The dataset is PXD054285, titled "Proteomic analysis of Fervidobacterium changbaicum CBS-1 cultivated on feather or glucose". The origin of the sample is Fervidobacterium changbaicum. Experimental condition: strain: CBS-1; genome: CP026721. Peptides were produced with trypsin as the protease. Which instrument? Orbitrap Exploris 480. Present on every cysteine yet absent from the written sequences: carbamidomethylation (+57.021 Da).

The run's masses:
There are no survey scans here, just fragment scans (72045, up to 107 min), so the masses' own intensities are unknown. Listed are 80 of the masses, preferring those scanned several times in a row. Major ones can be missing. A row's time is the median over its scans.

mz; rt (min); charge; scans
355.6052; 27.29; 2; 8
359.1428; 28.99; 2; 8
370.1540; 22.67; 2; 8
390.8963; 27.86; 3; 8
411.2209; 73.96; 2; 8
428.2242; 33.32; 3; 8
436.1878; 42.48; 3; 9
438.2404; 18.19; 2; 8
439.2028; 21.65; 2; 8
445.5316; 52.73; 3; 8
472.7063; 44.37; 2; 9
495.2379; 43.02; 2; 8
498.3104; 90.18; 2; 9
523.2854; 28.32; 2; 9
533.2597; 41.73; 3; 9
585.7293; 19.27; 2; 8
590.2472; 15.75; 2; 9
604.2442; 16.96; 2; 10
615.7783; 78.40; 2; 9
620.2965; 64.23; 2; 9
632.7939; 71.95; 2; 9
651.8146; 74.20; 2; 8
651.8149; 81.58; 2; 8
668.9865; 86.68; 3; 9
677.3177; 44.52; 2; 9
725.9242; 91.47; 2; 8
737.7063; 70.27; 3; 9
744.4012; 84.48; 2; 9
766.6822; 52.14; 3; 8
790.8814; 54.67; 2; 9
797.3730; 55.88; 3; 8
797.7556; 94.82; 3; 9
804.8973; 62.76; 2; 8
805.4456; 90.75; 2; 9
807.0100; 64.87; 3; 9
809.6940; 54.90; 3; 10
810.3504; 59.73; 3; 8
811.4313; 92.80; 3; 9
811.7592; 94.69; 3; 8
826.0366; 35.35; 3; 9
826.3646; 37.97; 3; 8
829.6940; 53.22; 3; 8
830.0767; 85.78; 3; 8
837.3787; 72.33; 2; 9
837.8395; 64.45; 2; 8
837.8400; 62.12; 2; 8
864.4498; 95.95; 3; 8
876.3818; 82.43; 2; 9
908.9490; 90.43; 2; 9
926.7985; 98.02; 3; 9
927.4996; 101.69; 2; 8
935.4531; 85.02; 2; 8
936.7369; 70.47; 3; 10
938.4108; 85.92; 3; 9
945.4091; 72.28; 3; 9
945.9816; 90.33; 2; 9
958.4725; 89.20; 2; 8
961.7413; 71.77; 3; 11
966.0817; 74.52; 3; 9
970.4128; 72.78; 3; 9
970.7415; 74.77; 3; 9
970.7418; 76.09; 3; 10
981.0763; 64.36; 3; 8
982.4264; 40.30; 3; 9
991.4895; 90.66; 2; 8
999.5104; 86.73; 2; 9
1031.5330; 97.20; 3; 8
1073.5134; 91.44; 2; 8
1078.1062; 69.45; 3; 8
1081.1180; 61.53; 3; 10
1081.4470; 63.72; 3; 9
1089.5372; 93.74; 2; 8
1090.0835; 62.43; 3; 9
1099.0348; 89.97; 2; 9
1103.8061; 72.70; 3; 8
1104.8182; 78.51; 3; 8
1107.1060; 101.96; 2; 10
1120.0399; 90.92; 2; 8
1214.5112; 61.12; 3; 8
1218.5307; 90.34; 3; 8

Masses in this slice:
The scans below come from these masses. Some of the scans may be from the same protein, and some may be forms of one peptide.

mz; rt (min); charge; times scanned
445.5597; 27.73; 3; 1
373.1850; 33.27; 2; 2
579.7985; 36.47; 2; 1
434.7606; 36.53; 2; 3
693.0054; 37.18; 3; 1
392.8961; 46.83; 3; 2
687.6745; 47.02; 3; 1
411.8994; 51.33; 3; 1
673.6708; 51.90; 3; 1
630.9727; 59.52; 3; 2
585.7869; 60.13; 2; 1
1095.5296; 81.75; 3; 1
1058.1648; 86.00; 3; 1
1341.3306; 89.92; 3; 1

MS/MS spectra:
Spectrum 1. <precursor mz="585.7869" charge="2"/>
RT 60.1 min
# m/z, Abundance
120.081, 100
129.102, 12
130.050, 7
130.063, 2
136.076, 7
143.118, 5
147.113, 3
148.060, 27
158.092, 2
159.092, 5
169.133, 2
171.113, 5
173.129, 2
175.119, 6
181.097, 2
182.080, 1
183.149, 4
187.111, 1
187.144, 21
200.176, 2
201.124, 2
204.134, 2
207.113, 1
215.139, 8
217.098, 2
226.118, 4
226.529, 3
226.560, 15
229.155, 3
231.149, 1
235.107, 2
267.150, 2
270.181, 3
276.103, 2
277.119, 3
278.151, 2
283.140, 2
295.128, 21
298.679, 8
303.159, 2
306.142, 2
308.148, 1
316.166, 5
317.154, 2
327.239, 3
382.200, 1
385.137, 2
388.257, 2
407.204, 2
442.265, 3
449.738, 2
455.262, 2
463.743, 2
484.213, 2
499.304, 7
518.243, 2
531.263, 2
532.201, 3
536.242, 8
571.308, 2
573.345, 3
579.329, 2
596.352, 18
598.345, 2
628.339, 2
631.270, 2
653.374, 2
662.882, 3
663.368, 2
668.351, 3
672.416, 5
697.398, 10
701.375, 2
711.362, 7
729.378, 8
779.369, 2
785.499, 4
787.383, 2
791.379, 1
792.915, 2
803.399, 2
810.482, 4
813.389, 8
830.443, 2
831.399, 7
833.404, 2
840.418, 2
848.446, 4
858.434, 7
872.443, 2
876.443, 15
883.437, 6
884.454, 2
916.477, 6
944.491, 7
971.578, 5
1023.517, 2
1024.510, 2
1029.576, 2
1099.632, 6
Explained peaks: y1 (148.060), y2 (295.128), b3 (327.239), b4 (442.265), b5 (571.308), b7 (729.378), b8 (876.443), b9 (1023.517), y1-H2O (130.050), y2-H2O (277.119), b7-H2O (711.362), b8-H2O (858.434), a2 (200.176), a8 (848.446), int GTF (306.142), imm. F (120.081)
Leading candidate: KVVDEGTFFE [very high, 99%]
Source protein: Methylmalonyl-CoA carboxyltransferase (CBS1_05640, A0AAE5XBQ1)

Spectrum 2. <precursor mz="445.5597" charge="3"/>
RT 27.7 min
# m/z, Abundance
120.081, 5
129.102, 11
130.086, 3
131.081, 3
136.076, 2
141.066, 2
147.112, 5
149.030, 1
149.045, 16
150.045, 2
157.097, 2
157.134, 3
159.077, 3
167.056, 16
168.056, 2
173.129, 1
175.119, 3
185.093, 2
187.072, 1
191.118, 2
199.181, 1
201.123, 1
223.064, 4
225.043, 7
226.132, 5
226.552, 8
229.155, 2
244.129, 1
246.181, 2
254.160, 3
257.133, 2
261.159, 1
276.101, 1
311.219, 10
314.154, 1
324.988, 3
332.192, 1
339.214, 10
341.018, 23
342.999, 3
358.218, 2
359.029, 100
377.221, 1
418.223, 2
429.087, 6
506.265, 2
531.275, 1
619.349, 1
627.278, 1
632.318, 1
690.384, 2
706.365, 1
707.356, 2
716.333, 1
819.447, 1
Explained peaks: y1 (147.112), y2 (246.181), y3 (377.221), y4 (506.265), y5 (619.349), y6 (690.384), y11^2 (632.318), b2 (159.077), b7 (716.333), y1-H2O (129.102), y1-NH3 (130.086), y2-NH3 (229.155), b2-H2O (141.066), b6-H2O (627.278), a2 (131.081)
Leading candidate: ASDDKQAIEMVK [high, 90%]
Source protein: Methylmalonyl-CoA carboxyltransferase (CBS1_05640, A0AAE5XBQ1)

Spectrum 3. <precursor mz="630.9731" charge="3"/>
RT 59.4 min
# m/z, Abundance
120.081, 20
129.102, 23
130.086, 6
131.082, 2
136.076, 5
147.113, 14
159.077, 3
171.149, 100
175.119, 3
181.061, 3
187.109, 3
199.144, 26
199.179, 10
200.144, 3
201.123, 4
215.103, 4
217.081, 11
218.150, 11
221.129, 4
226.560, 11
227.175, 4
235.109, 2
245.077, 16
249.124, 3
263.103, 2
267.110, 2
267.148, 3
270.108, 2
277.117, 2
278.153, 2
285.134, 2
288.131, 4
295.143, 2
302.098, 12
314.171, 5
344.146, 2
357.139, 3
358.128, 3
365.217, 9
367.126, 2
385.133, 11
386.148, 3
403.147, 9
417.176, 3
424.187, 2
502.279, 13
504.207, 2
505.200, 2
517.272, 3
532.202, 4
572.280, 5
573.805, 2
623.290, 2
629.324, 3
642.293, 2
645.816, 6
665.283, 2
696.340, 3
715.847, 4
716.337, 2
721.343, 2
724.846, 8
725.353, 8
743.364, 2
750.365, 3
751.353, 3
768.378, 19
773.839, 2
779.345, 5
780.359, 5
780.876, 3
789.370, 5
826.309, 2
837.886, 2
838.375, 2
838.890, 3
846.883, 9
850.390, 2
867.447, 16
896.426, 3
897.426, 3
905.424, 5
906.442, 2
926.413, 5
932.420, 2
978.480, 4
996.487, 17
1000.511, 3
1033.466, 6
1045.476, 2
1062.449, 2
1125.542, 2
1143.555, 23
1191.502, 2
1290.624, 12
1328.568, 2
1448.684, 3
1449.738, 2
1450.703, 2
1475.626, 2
Explained peaks: y1 (147.113), y2 (218.150), y3 (365.217), y4 (502.279), y6 (768.378), y7 (867.447), y8 (996.487), y9 (1143.555), y9^2 (572.280), y10 (1290.624), y10^2 (645.816), y11^2 (696.340), y12 (1448.684), y12^2 (724.846), y13^2 (789.370), y14^2 (846.883), y15^2 (896.426), b2 (199.144), b3 (314.171), y1-H2O (129.102), y1-NH3 (130.086), y2-NH3 (201.123), y6-H2O (750.365), y6-NH3 (751.353), y8-H2O (978.480), y9-H2O (1125.542), y12-H2O^2 (715.847), y12-NH3^2 (716.337), y13-H2O^2 (780.359), y14-H2O^2 (837.886), y14-NH3^2 (838.375), a2 (171.149), int GT-CO (131.082), int GT (159.077), int VD-CO (187.109), int VD (215.103), int DE-CO (217.081), int TF-CO (221.129), int DE (245.077), int TF (249.124), int HE (267.110), int FF-CO (267.148), int FE (277.117), int HF (285.134), int FF (295.143), int DEG (302.098), int VDE (344.146), int DEGT (403.147), int FFE (424.187), imm. F (120.081), y12^2 isotope (725.353)
Leading candidate: VVDEGTFFEVHEHFAK [very high, 99%]
Source protein: Methylmalonyl-CoA carboxyltransferase (CBS1_05640, A0AAE5XBQ1)

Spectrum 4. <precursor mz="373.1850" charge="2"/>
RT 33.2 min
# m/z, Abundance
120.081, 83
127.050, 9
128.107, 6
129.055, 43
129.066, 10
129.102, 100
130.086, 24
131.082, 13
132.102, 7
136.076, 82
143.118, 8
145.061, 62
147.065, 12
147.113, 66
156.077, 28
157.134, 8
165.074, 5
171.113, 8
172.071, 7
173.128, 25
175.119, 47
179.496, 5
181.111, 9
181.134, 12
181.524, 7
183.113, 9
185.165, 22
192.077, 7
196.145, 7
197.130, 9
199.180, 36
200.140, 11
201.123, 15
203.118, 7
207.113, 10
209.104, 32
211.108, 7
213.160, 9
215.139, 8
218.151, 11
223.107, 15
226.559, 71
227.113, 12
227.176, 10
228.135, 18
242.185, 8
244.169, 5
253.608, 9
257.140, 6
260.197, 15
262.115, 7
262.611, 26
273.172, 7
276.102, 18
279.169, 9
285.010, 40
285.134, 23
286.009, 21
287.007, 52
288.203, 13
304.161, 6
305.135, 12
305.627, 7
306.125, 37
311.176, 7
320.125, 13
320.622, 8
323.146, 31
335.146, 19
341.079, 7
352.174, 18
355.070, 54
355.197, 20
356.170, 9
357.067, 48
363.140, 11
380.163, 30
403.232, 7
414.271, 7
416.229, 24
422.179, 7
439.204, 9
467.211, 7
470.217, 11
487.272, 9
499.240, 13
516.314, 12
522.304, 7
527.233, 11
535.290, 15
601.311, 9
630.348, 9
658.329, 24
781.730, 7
Explained peaks: y1 (132.102), y2 (279.169), y3 (416.229), y4 (487.272), y5 (601.311), y6 (658.329), b2 (145.061), b2-H2O (127.050), imm. F (120.081)
Leading candidate: SGNAHFL [high, 85%]
Source protein: Methylmalonyl-CoA carboxyltransferase (CBS1_05640, A0AAE5XBQ1)

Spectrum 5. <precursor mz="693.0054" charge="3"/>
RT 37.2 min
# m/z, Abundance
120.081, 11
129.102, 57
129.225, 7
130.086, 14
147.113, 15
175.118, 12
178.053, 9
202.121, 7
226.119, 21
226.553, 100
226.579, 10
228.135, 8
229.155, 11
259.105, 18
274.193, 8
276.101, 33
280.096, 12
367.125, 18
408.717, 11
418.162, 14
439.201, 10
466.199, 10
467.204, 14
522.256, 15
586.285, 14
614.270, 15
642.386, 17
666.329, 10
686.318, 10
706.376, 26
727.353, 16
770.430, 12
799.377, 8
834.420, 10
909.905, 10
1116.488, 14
Explained peaks: y1 (147.113), y4 (522.256), y6 (706.376), b3 (259.105), b5 (467.204), b6 (614.270), b7 (727.353), b13^2 (686.318), y1-H2O (129.102), y1-NH3 (130.086), y2-NH3 (229.155), y6-CH4SO (642.386), y7-H2O^2 (408.717), imm. F (120.081)
Leading candidate: SGNAHFLASDDKQAIEM[Oxidation]VK [high, 90%]
Source protein: Methylmalonyl-CoA carboxyltransferase (CBS1_05640, A0AAE5XBQ1)

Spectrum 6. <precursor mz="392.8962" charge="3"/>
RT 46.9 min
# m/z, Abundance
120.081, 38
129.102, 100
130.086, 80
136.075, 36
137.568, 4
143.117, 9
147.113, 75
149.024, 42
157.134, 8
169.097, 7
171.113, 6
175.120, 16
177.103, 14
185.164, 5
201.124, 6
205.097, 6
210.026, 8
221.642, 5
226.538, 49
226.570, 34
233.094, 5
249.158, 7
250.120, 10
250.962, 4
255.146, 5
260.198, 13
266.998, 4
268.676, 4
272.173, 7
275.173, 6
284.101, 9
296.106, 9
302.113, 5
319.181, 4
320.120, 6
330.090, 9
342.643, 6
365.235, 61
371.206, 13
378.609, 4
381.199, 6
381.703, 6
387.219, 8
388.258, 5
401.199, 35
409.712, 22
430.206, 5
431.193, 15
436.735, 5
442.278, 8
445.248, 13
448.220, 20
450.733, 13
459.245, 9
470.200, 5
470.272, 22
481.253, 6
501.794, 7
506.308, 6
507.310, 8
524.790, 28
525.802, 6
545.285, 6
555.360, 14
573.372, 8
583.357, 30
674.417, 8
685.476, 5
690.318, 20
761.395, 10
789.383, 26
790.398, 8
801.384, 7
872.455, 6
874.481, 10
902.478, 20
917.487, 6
Explained peaks: y1 (147.113), y2 (260.198), y6^2 (365.235), y9^2 (524.790), b4 (448.220), b7^2 (409.712), b8 (917.487), b8^2 (459.245), y1-H2O (129.102), y1-NH3 (130.086), b2-NH3 (169.097), b4-H2O (430.206), b4-NH3 (431.193), b7-NH3 (801.384), b7-NH3^2 (401.199), b8-NH3^2 (450.733), prec-NH3^3 (387.219), int DVR (371.206), int VRDV (470.272), imm. F (120.081)
Leading candidate: KGFDVRDVIK [very high, 98%]
Source protein: Methylmalonyl-CoA carboxyltransferase (CBS1_05640, A0AAE5XBQ1)

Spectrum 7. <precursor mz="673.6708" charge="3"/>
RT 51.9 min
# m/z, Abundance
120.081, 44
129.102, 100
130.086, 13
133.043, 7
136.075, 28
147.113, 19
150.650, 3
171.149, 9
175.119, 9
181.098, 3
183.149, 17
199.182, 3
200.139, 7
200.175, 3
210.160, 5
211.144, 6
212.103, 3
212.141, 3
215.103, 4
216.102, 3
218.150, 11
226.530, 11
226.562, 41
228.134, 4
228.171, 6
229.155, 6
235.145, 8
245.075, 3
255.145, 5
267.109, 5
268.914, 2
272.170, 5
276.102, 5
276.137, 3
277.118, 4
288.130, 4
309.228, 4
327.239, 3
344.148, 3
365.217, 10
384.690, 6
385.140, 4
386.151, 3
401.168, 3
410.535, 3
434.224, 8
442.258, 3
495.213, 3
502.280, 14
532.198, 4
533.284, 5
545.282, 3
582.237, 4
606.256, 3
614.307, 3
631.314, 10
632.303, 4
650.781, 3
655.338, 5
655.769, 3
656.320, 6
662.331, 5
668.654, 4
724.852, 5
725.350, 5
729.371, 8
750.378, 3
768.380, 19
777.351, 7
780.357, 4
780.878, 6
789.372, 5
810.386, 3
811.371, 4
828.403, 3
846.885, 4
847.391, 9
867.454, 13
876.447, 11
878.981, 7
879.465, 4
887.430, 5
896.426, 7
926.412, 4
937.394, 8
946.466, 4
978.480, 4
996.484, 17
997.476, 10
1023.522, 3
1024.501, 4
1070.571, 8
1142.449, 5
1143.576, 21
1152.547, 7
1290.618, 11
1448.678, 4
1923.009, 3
Compared with scan 3, this peptide measures about 128.09 Da heavier. Shared peaks include that scan's y8, y9, y10, y12, y12^2, y13^2, y14^2 and y15^2. Moved by the same mass: that scan's b2 to 327.239 (b3 here), b3 to 442.258 (b4 here).
Explained peaks: y1 (147.113), y2 (218.150), y3 (365.217), y4 (502.280), y5 (631.314), y6 (768.380), y6^2 (384.690), y7 (867.454), y7^2 (434.224), y8 (996.484), y9 (1143.576), y10 (1290.618), y12 (1448.678), y12^2 (724.852), y13^2 (789.372), y14^2 (846.885), y15^2 (896.426), b2 (228.171), b3 (327.239), b4 (442.258), b7 (729.371), b8 (876.447), b9 (1023.522), b10 (1152.547), y1-H2O (129.102), y1-NH3 (130.086), y2-H2O (200.139), y6-H2O (750.378), y8-H2O (978.480), y13-H2O^2 (780.357), y15-H2O^2 (887.430), b2-H2O (210.160), b2-NH3 (211.144), b3-H2O (309.228), a2 (200.175), int VD (215.103), int DE (245.075), int HE (267.109), int FE (277.118), int VDEG (401.168), imm. F (120.081), y12^2 isotope (725.350)
Leading candidate: KVVDEGTFFEVHEHFAK [very high, 99%]
Source protein: Methylmalonyl-CoA carboxyltransferase (CBS1_05640, A0AAE5XBQ1)

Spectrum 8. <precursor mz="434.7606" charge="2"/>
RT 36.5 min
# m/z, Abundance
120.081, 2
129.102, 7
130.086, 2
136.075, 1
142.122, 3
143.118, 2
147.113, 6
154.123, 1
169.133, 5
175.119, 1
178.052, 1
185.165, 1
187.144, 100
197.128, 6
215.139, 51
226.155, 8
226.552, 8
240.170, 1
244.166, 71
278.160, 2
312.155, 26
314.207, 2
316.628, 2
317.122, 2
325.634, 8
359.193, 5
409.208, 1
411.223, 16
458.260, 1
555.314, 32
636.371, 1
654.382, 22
Explained peaks: y1 (147.113), y2 (244.166), y3 (359.193), y4 (458.260), y5 (555.314), y5^2 (278.160), y6 (654.382), b2 (215.139), b3 (314.207), y1-H2O (129.102), y1-NH3 (130.086), y2-H2O (226.155), y6-H2O (636.371), b2-H2O (197.128), a2 (187.144), int PVD (312.155), int PVDP (409.208), int VPVD (411.223)
Leading candidate: TIVPVDPK [very high, 99%]
Source protein: Methylmalonyl-CoA carboxyltransferase (CBS1_05640, A0AAE5XBQ1)

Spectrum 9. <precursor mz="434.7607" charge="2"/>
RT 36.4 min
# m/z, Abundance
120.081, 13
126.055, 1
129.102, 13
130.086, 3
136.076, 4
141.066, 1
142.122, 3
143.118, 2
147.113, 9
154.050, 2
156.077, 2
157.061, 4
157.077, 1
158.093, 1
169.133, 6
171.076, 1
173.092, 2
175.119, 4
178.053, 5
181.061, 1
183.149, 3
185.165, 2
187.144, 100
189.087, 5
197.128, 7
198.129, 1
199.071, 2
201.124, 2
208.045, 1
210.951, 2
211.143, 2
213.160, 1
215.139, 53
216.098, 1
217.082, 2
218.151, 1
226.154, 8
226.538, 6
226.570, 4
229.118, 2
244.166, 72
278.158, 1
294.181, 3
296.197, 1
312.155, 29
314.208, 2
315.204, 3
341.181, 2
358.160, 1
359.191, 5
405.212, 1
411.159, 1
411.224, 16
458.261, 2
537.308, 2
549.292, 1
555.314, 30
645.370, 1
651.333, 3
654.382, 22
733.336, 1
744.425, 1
The same precursor as scan 8 and at about the same time. Shared peaks include that scan's b3, y1, y2, y3, y4, y5, y5^2 and y6.
Explained peaks: y1 (147.113), y2 (244.166), y3 (359.191), y4 (458.261), y5 (555.314), y5^2 (278.158), y6 (654.382), b2 (215.139), b3 (314.208), y1-H2O (129.102), y1-NH3 (130.086), y2-H2O (226.154), y3-H2O (341.181), y5-H2O (537.308), b2-H2O (197.128), b3-H2O (296.197), a2 (187.144), int IV-CO (185.165), int IV (213.160), int PVD (312.155), int VPVD (411.224)
Leading candidate: TIVPVDPK [very high, 99%]
Source protein: Methylmalonyl-CoA carboxyltransferase (CBS1_05640, A0AAE5XBQ1)

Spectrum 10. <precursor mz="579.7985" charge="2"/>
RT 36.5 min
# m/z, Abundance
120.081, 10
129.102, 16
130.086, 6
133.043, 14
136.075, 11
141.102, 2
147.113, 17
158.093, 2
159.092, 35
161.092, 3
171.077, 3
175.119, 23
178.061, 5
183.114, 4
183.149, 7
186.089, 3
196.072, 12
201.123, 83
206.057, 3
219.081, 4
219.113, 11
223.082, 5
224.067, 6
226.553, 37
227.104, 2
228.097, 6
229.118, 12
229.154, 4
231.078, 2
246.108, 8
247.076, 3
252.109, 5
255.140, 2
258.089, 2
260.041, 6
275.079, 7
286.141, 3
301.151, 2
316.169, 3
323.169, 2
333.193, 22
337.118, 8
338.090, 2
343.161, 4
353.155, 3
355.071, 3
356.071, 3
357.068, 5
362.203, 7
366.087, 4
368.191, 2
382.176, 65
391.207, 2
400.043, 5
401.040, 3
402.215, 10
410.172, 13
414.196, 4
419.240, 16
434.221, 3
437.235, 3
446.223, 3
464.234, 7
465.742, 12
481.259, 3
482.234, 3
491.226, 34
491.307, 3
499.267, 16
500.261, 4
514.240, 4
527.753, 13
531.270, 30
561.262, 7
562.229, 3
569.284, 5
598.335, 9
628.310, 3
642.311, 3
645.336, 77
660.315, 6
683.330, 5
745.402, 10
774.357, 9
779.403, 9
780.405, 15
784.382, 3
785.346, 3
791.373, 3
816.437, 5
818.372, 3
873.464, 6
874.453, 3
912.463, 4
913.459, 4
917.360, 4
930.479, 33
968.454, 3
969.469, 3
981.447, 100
Explained peaks: y1 (147.113), y3 (362.203), y4 (499.267), y5 (598.335), y6 (745.402), y7 (816.437), y8 (873.464), y8^2 (437.235), y9 (930.479), y9^2 (465.742), b2 (229.118), b3 (286.141), b4 (343.161), b5 (414.196), b6 (561.262), y1-H2O (129.102), y1-NH3 (130.086), y4-H2O (481.259), y4-NH3 (482.234), y9-H2O (912.463), y9-NH3 (913.459), a2 (201.123), int GGA (186.089), int HNT (353.155), imm. F (120.081)
Leading candidate: DLGGAFVHNTK [very high, 99%]
Source protein: Methylmalonyl-CoA carboxyltransferase (CBS1_05640, A0AAE5XBQ1)

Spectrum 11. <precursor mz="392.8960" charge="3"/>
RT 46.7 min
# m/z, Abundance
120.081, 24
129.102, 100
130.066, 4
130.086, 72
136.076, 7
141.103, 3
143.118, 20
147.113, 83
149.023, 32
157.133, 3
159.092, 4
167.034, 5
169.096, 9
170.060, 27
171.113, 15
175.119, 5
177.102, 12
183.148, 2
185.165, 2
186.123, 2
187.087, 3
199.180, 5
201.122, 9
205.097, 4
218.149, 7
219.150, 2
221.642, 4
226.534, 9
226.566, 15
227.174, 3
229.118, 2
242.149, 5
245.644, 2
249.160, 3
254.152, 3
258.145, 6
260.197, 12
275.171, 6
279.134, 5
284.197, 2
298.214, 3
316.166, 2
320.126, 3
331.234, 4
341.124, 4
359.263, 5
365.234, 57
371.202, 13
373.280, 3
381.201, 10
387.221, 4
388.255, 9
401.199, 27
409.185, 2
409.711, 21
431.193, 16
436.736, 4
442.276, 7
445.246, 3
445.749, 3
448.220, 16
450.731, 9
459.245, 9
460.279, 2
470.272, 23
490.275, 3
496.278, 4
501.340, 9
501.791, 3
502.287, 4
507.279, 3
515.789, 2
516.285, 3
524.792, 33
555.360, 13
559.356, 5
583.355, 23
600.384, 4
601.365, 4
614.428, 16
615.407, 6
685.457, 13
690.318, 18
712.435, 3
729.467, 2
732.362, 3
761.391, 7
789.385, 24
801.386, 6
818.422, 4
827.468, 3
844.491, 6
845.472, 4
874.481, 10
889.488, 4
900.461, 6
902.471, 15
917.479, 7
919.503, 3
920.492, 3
Same precursor as scan 6 and at about the same time. Recurring here: scan 6's b4, b7^2, b8, b8^2, y1, y2, y6^2 and y9^2.
Explained peaks: y1 (147.113), y2 (260.197), y3 (359.263), y6 (729.467), y6^2 (365.234), y7 (844.491), y8^2 (496.278), y9^2 (524.792), b2 (186.123), b4 (448.220), b7 (818.422), b7^2 (409.711), b8 (917.479), b8^2 (459.245), b9^2 (515.789), y1-H2O (129.102), y1-NH3 (130.086), y6-NH3 (712.435), y7-NH3 (827.468), y9-NH3^2 (516.285), b2-NH3 (169.096), b3-NH3 (316.166), b4-NH3 (431.193), b7-NH3 (801.386), b7-NH3^2 (401.199), b8-NH3 (900.461), b8-NH3^2 (450.731), b9-NH3^2 (507.279), a8 (889.488), prec-NH3^3 (387.221), int GF-CO (177.102), int GF (205.097), int GFD (320.126), int DVR (371.202), int VRDV (470.272), imm. F (120.081)
Leading candidate: KGFDVRDVIK [very high, 99%]
Source protein: Methylmalonyl-CoA carboxyltransferase (CBS1_05640, A0AAE5XBQ1)

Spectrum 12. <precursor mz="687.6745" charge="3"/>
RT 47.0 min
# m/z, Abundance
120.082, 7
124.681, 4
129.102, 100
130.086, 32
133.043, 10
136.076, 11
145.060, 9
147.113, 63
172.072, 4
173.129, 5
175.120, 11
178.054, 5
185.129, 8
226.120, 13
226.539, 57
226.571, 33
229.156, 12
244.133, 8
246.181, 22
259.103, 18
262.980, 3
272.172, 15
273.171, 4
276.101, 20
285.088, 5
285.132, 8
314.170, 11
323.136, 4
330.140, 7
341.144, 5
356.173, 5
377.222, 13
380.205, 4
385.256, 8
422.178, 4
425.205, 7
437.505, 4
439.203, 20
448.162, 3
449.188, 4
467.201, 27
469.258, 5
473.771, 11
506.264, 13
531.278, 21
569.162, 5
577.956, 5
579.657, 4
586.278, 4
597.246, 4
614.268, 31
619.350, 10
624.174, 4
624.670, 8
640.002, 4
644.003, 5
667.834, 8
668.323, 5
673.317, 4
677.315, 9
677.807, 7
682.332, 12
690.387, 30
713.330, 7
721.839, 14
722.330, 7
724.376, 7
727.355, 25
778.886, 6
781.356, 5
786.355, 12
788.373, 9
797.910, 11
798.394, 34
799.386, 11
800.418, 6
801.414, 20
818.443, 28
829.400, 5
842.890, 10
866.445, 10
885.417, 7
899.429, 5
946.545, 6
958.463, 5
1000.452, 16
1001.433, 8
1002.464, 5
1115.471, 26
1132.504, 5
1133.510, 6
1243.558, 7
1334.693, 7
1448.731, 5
Compared with scan 5, this peptide measures about 15.99 Da lighter. The peaks in common include that scan's b3, b5, b6, b7 and y1. Moved by the same mass: scan 5's y4 to 506.264, y6 to 690.387.
Explained peaks: y1 (147.113), y2 (246.181), y3 (377.222), y4 (506.264), y5 (619.350), y6 (690.387), y7 (818.443), y8 (946.545), y8^2 (473.771), y9^2 (531.278), y12^2 (667.834), y13^2 (724.376), y14^2 (797.910), y15^2 (866.445), b2 (145.060), b3 (259.103), b4 (330.140), b5 (467.201), b6 (614.268), b7 (727.355), b8 (798.394), b9 (885.417), b10 (1000.452), b11 (1115.471), b12 (1243.558), b14^2 (721.839), b16^2 (842.890), y1-H2O (129.102), y1-NH3 (130.086), y2-NH3 (229.156), y7-H2O (800.418), y7-NH3 (801.414), b5-H2O (449.188), b6-NH3 (597.246), b8-NH3 (781.356), b13-H2O^2 (677.315), b13-NH3^2 (677.807), b14-NH3^2 (713.330), b17-H2O^2 (899.429), a5 (439.203), int GN (172.072), int LA (185.129), int HF (285.132), int AIE (314.170), int AHF (356.173), int AHFL (469.258), imm. F (120.082)
Leading candidate: SGNAHFLASDDKQAIEMVK [very high, 99%]
Source protein: Methylmalonyl-CoA carboxyltransferase (CBS1_05640, A0AAE5XBQ1)

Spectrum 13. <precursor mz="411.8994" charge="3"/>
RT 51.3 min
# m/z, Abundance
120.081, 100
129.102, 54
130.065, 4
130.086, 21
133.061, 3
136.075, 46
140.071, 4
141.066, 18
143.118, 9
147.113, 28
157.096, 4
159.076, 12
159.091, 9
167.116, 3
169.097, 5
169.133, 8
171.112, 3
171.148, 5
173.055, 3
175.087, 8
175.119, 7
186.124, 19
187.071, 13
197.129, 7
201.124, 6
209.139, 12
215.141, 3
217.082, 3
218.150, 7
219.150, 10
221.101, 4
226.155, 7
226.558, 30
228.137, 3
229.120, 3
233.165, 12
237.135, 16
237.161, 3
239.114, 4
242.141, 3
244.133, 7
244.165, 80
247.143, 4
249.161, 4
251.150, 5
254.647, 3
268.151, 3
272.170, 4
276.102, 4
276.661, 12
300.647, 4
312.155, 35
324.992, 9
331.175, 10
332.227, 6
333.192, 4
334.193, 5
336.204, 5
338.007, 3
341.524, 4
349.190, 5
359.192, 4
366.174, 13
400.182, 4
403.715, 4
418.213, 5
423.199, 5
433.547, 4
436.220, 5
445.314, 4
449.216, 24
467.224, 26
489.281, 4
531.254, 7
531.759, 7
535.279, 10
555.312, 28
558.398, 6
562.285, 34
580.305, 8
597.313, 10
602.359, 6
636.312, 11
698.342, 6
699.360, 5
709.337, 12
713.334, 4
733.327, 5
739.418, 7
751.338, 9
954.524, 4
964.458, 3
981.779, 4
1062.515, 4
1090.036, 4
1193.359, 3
Compared with scan 9, the neutral mass is about 365.17 Da heavier. The peaks in common include that scan's y1, y2, y3 and y5. Shifted by that mass: scan 9's b2 to 580.305 (b5 here).
Explained peaks: y1 (147.113), y2 (244.165), y3 (359.192), y5 (555.312), b2 (229.120), b3 (366.174), b4 (467.224), b5 (580.305), y1-H2O (129.102), y1-NH3 (130.086), y2-H2O (226.155), b4-H2O (449.216), a2 (201.124), int PVD (312.155)
Leading candidate: DIHTIVPVDPK [very high, 99%]
Source protein: Methylmalonyl-CoA carboxyltransferase (CBS1_05640, A0AAE5XBQ1)

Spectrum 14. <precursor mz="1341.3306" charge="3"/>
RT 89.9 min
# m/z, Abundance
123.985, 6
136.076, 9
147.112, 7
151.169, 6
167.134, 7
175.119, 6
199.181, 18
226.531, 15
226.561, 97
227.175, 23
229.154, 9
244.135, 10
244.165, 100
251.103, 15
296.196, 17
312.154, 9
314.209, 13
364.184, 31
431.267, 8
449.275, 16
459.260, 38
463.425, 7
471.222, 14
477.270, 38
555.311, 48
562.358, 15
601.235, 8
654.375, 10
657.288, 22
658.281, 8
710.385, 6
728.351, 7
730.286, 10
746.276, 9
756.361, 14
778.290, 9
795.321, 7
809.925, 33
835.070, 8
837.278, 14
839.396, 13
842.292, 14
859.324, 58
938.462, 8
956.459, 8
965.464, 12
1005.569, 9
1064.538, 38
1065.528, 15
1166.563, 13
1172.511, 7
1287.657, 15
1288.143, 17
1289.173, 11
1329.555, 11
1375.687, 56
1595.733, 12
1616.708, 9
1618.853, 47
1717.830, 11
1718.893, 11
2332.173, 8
Compared with scan 13, this peptide measures about 2788.29 Da heavier. Shared peaks include scan 13's y1, y2 and y5.
Explained peaks: y1 (147.112), y2 (244.165), y5 (555.311), y6 (654.375), y9 (1005.569), y15 (1618.853), y15^2 (809.925), y24^2 (1287.657), b2 (227.175), b3 (314.209), b4 (477.270), y29-NH3^2 (1595.733), b3-H2O (296.196), b4-H2O (459.260), a2 (199.181), a4 (449.275), int PVD (312.154), int ISY (364.184), int EPPF (471.222), int PQNNM[Oxidation] (601.235), int PPFEGE (657.288), int PQNNM[Oxidation]E (730.286), imm. Y (136.076)
Leading candidate: LISYIPQNNM[Oxidation]EEPPFEGEVTVPNSSDIHTIVPVDPK [high, 90%]
Source protein: Methylmalonyl-CoA carboxyltransferase (CBS1_05640, A0AAE5XBQ1)

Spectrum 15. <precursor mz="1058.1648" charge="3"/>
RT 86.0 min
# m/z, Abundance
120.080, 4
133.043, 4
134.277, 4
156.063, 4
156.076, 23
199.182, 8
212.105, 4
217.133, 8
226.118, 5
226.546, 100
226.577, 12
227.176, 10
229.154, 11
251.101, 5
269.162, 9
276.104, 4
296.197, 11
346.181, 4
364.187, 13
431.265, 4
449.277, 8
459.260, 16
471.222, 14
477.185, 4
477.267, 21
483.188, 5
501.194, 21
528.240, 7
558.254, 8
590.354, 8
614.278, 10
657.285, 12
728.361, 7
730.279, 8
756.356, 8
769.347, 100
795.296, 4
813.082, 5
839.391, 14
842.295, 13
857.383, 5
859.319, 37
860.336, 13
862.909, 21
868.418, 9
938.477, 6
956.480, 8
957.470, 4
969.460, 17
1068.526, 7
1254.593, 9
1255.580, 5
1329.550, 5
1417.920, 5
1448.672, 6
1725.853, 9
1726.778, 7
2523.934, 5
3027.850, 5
Compared with scan 14, the neutral mass is about 849.50 Da lighter. Recurring here: scan 14's b2 and b4. Shifted by that mass, divided by the ion's charge: that scan's y9 to 156.076 (y1 here), y15 to 769.347 (y7 here), y24^2 to 862.909 (y16^2 here).
Explained peaks: y1 (156.076), y2 (269.162), y4 (471.222), y5 (558.254), y7 (769.347), y8 (868.418), y9 (969.460), y10 (1068.526), y12 (1254.593), y16^2 (862.909), b2 (227.176), b4 (477.267), b5 (590.354), b12 (1448.672), b3-H2O (296.197), b4-H2O (459.260), b15-CH4SO (1725.853), a2 (199.182), a4 (449.277), int PN (212.105), int PQ (226.118), int SY (251.101), int ISY (364.187), int PNSSD (501.194), int PNSSDI (614.278), int PPFEGE (657.285), int PQNNM[Oxidation]E (730.279), imm. F (120.080)
Leading candidate: LISYIPQNNM[Oxidation]EEPPFEGEVTVPNSSDIH [high, 90%]
Source protein: Methylmalonyl-CoA carboxyltransferase (CBS1_05640, A0AAE5XBQ1)

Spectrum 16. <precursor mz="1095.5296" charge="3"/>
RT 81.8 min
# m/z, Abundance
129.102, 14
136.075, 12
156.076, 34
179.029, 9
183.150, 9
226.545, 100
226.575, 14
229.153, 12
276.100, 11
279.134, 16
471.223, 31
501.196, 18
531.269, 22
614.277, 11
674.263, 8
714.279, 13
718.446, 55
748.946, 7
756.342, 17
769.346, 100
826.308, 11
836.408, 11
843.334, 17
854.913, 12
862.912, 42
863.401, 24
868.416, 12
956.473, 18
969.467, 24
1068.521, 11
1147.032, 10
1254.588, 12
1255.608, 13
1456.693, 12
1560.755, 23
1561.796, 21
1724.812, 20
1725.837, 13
Relative to scan 15, the neutral mass is about 112.09 Da heavier. The peaks in common include that scan's y1, y4, y7, y8, y9, y10, y12 and y16^2. Shifted by that mass: that scan's b12 to 1560.755 (b13 here).
Explained peaks: y1 (156.076), y4 (471.223), y7 (769.346), y8 (868.416), y9 (969.467), y10 (1068.521), y12 (1254.588), y16 (1724.812), y16^2 (862.912), b6 (718.446), b13 (1560.755), int PNSSD (501.196), int PNSSDI (614.277), imm. Y (136.075)
Leading candidate: KLISYIPQNNMEEPPFEGEVTVPNSSDIH [high, 90%]
Source protein: Methylmalonyl-CoA carboxyltransferase (CBS1_05640, A0AAE5XBQ1)

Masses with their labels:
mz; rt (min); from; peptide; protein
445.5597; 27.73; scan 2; ASDDKQAIEMVK; Methylmalonyl-CoA carboxyltransferase (A0AAE5XBQ1)
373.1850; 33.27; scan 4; SGNAHFL; Methylmalonyl-CoA carboxyltransferase (A0AAE5XBQ1)
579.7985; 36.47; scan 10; DLGGAFVHNTK; Methylmalonyl-CoA carboxyltransferase (A0AAE5XBQ1)
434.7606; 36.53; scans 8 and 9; TIVPVDPK; Methylmalonyl-CoA carboxyltransferase (A0AAE5XBQ1)
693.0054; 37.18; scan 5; SGNAHFLASDDKQAIEM[Oxidation]VK; Methylmalonyl-CoA carboxyltransferase (A0AAE5XBQ1)
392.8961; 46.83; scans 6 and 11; KGFDVRDVIK; Methylmalonyl-CoA carboxyltransferase (A0AAE5XBQ1)
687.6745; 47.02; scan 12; SGNAHFLASDDKQAIEMVK; Methylmalonyl-CoA carboxyltransferase (A0AAE5XBQ1)
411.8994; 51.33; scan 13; DIHTIVPVDPK; Methylmalonyl-CoA carboxyltransferase (A0AAE5XBQ1)
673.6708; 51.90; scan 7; KVVDEGTFFEVHEHFAK; Methylmalonyl-CoA carboxyltransferase (A0AAE5XBQ1)
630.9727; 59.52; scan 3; VVDEGTFFEVHEHFAK; Methylmalonyl-CoA carboxyltransferase (A0AAE5XBQ1)
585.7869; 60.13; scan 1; KVVDEGTFFE; Methylmalonyl-CoA carboxyltransferase (A0AAE5XBQ1)
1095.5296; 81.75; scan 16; KLISYIPQNNMEEPPFEGEVTVPNSSDIH; Methylmalonyl-CoA carboxyltransferase (A0AAE5XBQ1)
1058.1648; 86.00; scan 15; LISYIPQNNM[Oxidation]EEPPFEGEVTVPNSSDIH; Methylmalonyl-CoA carboxyltransferase (A0AAE5XBQ1)
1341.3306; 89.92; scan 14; LISYIPQNNM[Oxidation]EEPPFEGEVTVPNSSDIHTIVPVDPK; Methylmalonyl-CoA carboxyltransferase (A0AAE5XBQ1)

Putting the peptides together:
- Scans 1, 2, 3, 4, 5, 6, 7, 8, 9, 10, 11, 12, 13, 14, 15 and 16: 13 peptides of Methylmalonyl-CoA carboxyltransferase (CBS1_05640, A0AAE5XBQ1). These scans cover residues 212-305 of its 514 residues.